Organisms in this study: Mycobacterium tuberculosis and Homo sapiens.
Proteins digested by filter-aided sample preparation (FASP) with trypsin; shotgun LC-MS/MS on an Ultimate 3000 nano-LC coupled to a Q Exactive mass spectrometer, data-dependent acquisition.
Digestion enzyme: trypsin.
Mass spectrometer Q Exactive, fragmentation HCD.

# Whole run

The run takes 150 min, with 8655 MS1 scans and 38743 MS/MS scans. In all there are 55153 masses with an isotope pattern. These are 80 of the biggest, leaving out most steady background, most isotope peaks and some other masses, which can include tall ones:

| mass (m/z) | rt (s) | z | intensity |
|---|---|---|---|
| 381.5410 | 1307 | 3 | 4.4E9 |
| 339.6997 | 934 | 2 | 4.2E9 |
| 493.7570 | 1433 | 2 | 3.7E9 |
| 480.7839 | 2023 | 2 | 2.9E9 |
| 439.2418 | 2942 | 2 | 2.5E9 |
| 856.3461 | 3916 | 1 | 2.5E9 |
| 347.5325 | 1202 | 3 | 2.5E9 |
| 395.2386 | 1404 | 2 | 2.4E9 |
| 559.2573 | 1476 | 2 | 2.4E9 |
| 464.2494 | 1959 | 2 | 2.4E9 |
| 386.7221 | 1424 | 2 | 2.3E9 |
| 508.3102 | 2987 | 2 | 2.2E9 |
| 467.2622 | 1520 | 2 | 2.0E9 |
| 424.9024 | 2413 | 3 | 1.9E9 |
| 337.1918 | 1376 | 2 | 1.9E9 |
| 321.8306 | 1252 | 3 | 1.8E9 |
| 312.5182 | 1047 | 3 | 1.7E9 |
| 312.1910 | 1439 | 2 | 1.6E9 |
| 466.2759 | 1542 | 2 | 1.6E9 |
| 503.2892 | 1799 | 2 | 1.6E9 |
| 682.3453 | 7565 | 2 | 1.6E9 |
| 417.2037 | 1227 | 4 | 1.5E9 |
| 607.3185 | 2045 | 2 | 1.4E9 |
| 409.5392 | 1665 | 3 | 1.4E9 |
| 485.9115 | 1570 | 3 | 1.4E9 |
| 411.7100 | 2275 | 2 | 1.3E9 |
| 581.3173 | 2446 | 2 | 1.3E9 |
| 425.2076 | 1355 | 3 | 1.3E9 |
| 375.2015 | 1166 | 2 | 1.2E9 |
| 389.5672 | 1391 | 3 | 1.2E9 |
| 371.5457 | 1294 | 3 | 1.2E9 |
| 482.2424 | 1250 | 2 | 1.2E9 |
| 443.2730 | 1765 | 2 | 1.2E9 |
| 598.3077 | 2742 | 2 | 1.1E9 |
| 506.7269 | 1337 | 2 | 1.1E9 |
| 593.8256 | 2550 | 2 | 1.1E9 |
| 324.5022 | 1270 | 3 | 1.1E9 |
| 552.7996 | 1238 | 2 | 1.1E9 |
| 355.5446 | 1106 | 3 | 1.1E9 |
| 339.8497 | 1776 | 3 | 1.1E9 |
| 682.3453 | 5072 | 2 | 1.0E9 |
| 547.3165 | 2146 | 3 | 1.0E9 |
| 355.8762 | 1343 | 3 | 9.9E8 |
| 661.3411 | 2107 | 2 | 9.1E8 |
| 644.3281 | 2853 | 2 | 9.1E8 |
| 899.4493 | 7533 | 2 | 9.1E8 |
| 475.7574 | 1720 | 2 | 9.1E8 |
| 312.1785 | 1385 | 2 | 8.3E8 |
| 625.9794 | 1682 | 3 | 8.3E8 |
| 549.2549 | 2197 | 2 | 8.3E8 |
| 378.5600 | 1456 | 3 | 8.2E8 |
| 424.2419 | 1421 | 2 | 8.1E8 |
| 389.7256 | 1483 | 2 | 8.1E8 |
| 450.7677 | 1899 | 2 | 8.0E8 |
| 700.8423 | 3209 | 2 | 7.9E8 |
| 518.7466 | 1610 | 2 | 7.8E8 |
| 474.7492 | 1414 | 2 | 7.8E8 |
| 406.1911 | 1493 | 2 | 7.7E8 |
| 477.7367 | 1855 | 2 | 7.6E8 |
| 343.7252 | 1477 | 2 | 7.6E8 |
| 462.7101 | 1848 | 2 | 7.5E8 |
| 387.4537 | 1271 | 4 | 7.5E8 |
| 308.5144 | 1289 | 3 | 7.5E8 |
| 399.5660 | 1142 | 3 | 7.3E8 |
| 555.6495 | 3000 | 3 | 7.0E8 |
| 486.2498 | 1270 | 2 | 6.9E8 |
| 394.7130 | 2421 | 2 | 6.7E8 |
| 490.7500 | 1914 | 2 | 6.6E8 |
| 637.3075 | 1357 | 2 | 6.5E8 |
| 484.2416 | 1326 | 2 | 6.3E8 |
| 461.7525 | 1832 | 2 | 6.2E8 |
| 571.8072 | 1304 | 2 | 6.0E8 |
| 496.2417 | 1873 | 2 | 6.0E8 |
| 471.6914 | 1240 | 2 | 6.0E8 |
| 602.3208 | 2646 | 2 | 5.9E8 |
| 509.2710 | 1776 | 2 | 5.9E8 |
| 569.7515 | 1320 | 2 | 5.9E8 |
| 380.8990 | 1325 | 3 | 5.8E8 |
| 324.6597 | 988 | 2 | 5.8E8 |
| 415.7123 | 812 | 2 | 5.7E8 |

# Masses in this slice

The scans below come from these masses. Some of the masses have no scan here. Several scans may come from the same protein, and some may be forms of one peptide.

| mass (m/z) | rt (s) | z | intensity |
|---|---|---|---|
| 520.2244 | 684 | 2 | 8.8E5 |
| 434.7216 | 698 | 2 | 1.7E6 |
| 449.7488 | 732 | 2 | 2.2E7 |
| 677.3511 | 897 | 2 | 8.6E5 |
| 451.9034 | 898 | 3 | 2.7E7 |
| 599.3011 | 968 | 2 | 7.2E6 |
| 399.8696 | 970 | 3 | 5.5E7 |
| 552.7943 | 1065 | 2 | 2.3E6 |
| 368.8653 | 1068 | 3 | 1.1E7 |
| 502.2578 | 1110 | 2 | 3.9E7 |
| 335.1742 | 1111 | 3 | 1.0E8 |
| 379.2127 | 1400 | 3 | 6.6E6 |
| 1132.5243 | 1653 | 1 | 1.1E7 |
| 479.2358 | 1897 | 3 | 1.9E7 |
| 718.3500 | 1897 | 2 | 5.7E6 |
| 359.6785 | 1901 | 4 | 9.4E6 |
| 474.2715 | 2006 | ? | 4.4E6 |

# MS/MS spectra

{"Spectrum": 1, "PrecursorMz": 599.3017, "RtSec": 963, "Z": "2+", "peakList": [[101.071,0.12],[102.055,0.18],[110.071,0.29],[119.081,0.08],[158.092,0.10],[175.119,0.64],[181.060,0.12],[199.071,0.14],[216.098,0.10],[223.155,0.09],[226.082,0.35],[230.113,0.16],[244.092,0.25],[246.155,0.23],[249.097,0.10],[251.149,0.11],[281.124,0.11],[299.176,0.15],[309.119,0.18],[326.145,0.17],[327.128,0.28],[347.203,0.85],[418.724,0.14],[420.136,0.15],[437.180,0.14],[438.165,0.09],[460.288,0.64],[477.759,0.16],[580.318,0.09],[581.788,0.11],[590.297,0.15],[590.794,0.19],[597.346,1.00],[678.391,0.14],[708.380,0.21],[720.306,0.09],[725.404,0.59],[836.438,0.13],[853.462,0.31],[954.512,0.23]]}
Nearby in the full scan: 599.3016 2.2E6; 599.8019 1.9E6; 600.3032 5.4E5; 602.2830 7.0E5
Annotation: 175.119 (y1) | 246.155 (y2) | 347.203 (y3) | 460.288 (y4) | 597.346 (y5) | 299.176 (y5^2) | 725.404 (y6) | 853.462 (y7) | 954.512 (y8) | 477.759 (y8^2) | 244.092 (b2) | 158.092 (y1-17) | 580.318 (y5-17) | 708.380 (y6-17) | 836.438 (y7-17) | 418.724 (y7-17^2) | 226.082 (b2-18) | 327.128 (b3-18) | 720.306 (b6-18) | 102.055 (a1) | 216.098 (a2) | 590.297 (parent-18^2) | 223.155 (int(HI-28)) | 230.113 (int(TQ)) | 251.149 (int(HI)) | 101.071 (immonium Q) | 110.071 (immonium H) | 590.794 (parent-18^2 isotope)
Matches:
1. ENTQQHITAR - 99%

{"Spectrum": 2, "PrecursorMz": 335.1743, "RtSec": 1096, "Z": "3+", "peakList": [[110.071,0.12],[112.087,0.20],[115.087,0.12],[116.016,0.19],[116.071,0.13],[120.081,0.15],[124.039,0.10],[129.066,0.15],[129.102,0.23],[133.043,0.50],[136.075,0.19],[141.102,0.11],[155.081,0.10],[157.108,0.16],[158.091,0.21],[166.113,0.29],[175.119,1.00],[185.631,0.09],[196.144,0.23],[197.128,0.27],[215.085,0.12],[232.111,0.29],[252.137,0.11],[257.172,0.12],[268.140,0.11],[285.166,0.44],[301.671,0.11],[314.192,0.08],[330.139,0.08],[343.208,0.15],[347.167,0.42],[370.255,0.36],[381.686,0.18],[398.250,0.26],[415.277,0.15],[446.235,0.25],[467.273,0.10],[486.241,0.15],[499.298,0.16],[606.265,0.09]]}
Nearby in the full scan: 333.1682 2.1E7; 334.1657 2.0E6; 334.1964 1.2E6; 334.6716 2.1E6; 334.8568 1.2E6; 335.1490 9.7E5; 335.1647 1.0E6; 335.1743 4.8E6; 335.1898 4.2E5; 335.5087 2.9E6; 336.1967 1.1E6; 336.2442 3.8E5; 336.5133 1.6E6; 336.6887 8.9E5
Annotation: 175.119 (y1) | 347.167 (y3) | 446.235 (y4) | 606.265 (y5) | 285.166 (b2) | 398.250 (b3) | 157.108 (y1-18) | 158.091 (y1-17) | 330.139 (y3-17) | 268.140 (b2-17) | 257.172 (a2) | 370.255 (a3) | 112.087 (immonium R-17) | 133.043 (immonium C(cam))
Matches:
1. RQIC(+57.02)VGDR - 98%

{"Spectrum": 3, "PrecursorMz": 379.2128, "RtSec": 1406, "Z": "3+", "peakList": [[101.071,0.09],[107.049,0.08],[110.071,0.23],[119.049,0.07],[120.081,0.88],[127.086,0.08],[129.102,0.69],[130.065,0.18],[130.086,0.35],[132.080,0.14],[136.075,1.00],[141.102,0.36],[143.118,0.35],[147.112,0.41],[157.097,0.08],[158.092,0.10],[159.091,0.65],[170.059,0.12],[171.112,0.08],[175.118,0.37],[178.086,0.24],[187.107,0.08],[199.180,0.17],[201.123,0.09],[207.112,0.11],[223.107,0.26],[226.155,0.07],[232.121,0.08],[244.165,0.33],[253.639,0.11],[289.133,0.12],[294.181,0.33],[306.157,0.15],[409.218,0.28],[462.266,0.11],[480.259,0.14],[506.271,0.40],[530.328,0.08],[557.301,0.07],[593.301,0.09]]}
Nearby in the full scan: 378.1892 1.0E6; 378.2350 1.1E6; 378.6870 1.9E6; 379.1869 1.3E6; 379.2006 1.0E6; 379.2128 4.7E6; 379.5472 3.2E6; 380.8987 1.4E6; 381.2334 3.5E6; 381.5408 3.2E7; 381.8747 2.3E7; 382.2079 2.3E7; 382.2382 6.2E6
Annotation: 147.112 (y1) | 294.181 (y2) | 480.259 (y3) | 557.301 (b5) | 129.102 (y1-18) | 130.086 (y1-17) | 232.121 (y3-17^2) | 120.081 (immonium F) | 159.091 (immonium W)
Matches:
1. KK(+57.02)GADVWFK - 25%
2. KKGAD(+57.02)VWFK - 15%
3. (+57.02)-KKGADVWFK - 15%
4. K(+57.02)KGADVWFK - 15%
5. something unlisted - 30%
The fragments leave the site open.

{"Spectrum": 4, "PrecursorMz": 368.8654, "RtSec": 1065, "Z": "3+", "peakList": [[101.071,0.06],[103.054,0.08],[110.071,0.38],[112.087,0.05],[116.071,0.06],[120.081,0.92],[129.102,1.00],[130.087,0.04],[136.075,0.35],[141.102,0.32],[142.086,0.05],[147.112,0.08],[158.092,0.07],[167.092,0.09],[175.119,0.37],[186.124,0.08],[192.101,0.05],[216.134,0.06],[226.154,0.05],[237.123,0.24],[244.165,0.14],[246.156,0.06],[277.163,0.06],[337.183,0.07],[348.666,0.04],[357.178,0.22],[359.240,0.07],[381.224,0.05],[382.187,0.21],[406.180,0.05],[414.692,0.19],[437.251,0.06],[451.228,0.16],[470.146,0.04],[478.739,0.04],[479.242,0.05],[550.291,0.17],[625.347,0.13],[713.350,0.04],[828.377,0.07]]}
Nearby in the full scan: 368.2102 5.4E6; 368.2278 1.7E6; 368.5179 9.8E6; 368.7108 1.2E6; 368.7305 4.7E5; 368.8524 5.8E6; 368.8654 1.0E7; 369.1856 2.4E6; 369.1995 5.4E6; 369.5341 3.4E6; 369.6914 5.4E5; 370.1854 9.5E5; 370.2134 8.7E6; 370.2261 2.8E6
Annotation: 147.112 (y1) | 244.165 (y2) | 381.224 (y3) | 625.347 (y5) | 129.102 (y1-18) | 130.087 (y1-17) | 226.154 (y2-18) | 237.123 (a2) | 382.187 (int(PFH)) | 479.242 (int(PFHP)) | 110.071 (immonium H) | 120.081 (immonium F) | 136.075 (immonium Y)
Matches:
1. TYSKPFHPK - 98%

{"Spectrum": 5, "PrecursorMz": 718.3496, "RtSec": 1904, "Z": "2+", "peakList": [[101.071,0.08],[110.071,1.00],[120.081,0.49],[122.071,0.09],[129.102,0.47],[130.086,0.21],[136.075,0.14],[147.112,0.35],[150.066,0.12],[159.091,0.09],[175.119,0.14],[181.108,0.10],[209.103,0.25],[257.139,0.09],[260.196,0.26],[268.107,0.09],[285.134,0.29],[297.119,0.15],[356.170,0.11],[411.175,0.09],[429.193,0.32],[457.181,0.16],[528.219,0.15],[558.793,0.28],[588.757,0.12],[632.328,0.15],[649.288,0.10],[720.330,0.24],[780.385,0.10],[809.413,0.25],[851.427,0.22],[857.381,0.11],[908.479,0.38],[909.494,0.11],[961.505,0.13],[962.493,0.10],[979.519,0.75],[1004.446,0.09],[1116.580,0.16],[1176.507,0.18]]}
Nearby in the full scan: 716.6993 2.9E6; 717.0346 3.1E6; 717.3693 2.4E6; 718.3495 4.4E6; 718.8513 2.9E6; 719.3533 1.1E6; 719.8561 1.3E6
Annotation: 147.112 (y1) | 260.196 (y2) | 809.413 (y6) | 908.479 (y7) | 979.519 (y8) | 1116.580 (y9) | 558.793 (y9^2) | 632.328 (y10^2) | 457.181 (b4) | 528.219 (b5) | 1176.507 (b10) | 588.757 (b10^2) | 129.102 (y1-18) | 130.086 (y1-17) | 961.505 (y8-18) | 962.493 (y8-17) | 181.108 (int(HA-28)) | 209.103 (int(HA)) | 257.139 (int(FH-28)) | 285.134 (int(FH)) | 356.170 (int(FHA)) | 110.071 (immonium H) | 120.081 (immonium F) | 136.075 (immonium Y)
Matches:
1. GN(+0.98)FHAVYRDDLK - 98%

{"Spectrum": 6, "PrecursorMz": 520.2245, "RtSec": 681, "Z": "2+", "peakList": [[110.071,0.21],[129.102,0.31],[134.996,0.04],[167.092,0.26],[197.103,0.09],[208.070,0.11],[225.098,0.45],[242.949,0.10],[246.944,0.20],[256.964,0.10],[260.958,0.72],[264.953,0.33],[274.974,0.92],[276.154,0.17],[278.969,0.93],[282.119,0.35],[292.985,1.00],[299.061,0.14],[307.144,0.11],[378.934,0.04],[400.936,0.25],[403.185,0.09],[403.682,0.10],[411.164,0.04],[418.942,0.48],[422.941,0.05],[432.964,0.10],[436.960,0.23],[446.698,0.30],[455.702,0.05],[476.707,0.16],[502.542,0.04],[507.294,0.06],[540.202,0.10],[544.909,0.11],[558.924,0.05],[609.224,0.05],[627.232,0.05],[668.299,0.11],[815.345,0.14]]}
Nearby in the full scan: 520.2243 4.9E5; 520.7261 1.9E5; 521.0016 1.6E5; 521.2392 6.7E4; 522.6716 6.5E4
Annotation: 276.154 (y2) | 815.345 (y6) | 476.707 (y7^2) | 225.098 (b2) | 540.202 (b4) | 627.232 (b5) | 446.698 (b7^2) | 668.299 (y5-18) | 609.224 (b5-18) | 197.103 (a2) | 110.071 (immonium H)
Matches:
1. SHEE(+57.02)SHKE - 40%
2. SHE(+57.02)ESHKE - 35%
3. something unlisted - 25%
The fragments leave the site open.

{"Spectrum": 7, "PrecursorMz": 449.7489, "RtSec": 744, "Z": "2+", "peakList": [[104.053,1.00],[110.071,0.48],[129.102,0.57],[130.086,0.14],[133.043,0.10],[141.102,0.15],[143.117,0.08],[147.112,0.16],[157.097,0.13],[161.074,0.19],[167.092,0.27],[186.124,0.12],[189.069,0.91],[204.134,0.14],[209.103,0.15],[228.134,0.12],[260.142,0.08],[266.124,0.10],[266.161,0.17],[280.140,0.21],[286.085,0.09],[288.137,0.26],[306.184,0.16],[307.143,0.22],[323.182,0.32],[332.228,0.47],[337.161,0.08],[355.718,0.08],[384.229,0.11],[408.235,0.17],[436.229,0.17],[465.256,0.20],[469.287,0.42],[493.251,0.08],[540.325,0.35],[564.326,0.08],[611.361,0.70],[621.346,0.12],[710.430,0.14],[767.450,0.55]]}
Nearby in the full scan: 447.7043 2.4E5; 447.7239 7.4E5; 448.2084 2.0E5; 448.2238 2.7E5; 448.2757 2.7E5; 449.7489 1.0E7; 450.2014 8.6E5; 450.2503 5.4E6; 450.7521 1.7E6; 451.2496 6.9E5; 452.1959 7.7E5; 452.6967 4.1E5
Annotation: 147.112 (y1) | 332.228 (y2) | 469.287 (y3) | 540.325 (y4) | 611.361 (y5) | 306.184 (y5^2) | 710.430 (y6) | 355.718 (y6^2) | 767.450 (y7) | 384.229 (y7^2) | 189.069 (b2) | 288.137 (b3) | 129.102 (y1-18) | 130.086 (y1-17) | 161.074 (a2) | 260.142 (a3) | 157.097 (int(GV)) | 209.103 (int(AH)) | 228.134 (int(GVA)) | 280.140 (int(AAH)) | 323.182 (int(HK(+57.02))) | 465.256 (int(AAHK(+57.02))) | 104.053 (immonium M) | 110.071 (immonium H)
Matches:
1. MGVAAHK(+57.02)K - 65%
2. MGVAAH(+57.02)KK - 10%
3. something unlisted - 25%
The fragments leave the site open.

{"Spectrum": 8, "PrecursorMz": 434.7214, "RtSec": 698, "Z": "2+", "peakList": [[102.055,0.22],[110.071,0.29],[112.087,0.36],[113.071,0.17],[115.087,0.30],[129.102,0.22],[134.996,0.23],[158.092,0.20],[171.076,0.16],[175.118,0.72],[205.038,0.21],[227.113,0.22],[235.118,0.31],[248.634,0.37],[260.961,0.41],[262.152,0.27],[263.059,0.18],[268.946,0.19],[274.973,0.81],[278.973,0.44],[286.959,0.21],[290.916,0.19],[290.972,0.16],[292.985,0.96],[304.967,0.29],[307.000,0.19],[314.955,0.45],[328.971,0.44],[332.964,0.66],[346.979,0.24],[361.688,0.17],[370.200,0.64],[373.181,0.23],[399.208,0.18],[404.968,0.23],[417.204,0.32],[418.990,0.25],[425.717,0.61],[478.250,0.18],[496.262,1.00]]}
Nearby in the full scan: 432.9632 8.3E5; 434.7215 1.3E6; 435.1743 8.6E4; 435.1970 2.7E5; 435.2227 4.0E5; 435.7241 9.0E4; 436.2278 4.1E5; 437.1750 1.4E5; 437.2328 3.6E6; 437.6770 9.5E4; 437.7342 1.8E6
Annotation: 175.118 (y1) | 262.152 (y2) | 399.208 (y3) | 496.262 (y4) | 248.634 (y4^2) | 370.200 (y6^2) | 373.181 (b3) | 158.092 (y1-17) | 478.250 (y4-18) | 361.688 (y6-17^2) | 102.055 (a1) | 425.717 (parent-18^2) | 110.071 (immonium H) | 112.087 (immonium R-17)
Matches:
1. ESRPHSR - 98%

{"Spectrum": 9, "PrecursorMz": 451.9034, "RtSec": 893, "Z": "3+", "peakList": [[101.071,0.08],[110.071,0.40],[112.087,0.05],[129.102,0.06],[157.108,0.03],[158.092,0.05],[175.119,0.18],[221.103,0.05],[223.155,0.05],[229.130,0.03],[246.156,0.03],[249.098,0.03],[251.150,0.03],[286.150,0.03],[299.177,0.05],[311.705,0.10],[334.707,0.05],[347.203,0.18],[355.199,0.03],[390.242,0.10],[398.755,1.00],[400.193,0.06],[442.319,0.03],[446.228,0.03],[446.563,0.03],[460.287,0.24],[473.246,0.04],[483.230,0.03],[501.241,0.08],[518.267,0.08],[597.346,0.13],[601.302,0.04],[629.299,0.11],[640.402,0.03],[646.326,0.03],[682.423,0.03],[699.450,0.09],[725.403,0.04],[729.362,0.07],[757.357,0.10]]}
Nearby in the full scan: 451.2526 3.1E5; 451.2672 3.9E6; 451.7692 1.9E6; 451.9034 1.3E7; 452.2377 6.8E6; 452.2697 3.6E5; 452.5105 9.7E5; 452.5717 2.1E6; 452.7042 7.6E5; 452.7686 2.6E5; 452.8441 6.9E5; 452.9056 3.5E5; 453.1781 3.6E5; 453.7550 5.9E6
Against scan 1, the neutral mass is about 156.10 Da heavier. Shared peaks include that scan's y1, y2, y3, y4, y5, y5^2 and y6. Moved by the same mass: scan 1's b2 to 400.193 (b3 here).
Annotation: 175.119 (y1) | 246.156 (y2) | 347.203 (y3) | 460.287 (y4) | 597.346 (y5) | 299.177 (y5^2) | 725.403 (y6) | 286.150 (b2) | 400.193 (b3) | 501.241 (b4) | 629.299 (b5) | 757.357 (b6) | 157.108 (y1-18) | 158.092 (y1-17) | 229.130 (y2-17) | 483.230 (b4-18) | 473.246 (a4) | 601.302 (a5) | 729.362 (a6) | 446.228 (parent-17^3) | 223.155 (int(HI-28)) | 251.150 (int(HI)) | 101.071 (immonium Q) | 110.071 (immonium H) | 112.087 (immonium R-17) | 446.563 (parent-17^3 isotope)
Matches:
1. RENTQQHITAR - 99%

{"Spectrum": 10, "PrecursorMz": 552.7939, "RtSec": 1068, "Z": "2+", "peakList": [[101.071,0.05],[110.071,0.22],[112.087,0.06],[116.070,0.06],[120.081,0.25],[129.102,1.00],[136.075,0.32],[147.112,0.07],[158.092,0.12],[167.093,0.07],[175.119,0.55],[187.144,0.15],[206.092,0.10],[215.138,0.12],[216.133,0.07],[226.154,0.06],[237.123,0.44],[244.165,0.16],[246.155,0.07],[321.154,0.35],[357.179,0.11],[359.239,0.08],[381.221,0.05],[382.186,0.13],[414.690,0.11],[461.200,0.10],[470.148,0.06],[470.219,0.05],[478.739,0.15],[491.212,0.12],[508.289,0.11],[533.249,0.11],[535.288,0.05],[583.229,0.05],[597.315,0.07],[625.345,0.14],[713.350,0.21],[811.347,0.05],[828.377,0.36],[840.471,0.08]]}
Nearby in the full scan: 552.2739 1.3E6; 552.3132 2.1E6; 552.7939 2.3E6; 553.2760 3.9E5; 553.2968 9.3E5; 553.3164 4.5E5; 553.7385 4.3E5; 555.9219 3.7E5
The same neutral mass as scan 4, in a different charge state and at about the same time. Shared peaks include that scan's y1, y2, y3 and y5.
Annotation: 147.112 (y1) | 244.165 (y2) | 381.221 (y3) | 625.345 (y5) | 840.471 (y7) | 129.102 (y1-18) | 226.154 (y2-18) | 237.123 (a2) | 382.186 (int(PFH)) | 110.071 (immonium H) | 120.081 (immonium F) | 136.075 (immonium Y)
Matches:
1. TYSKPFHPK - 99%

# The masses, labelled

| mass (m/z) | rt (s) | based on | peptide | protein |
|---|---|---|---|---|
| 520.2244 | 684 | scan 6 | SHEE(+57.02)SHKE (only a guess) | S100A8, if the peptide is right |
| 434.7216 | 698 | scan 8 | ESRPHSR | CTSG |
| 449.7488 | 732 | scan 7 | MGVAAHK(+57.02)K (uncertain) | S100A8, if the peptide is right |
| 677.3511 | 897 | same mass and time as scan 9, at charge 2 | RENTQQHITAR | CTSG |
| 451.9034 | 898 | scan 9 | RENTQQHITAR | CTSG |
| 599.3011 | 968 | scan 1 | ENTQQHITAR | CTSG |
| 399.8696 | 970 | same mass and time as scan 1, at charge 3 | ENTQQHITAR | CTSG |
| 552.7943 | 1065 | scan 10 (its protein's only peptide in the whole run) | TYSKPFHPK | CXCL8 (rests on one peptide) |
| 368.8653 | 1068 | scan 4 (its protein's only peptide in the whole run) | TYSKPFHPK | CXCL8 (rests on one peptide) |
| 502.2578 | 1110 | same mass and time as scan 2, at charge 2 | RQIC(+57.02)VGDR | CTSG |
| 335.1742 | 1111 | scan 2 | RQIC(+57.02)VGDR | CTSG |
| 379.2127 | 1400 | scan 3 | KK(+57.02)GADVWFK (only a guess) | S100A8, if the peptide is right |
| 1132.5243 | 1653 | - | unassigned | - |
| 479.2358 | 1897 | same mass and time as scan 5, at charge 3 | GN(+0.98)FHAVYRDDLK | S100A8 |
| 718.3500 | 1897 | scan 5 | GN(+0.98)FHAVYRDDLK | S100A8 |
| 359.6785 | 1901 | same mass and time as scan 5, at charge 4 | GN(+0.98)FHAVYRDDLK | S100A8 |
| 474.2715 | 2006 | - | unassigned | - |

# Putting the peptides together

- Scans 1, 2, 8 and 9: 4 peptides of Cathepsin G (CTSG, P08311). These scans cover residues 26-32, 82-92 and 183-190 of its 255 residues.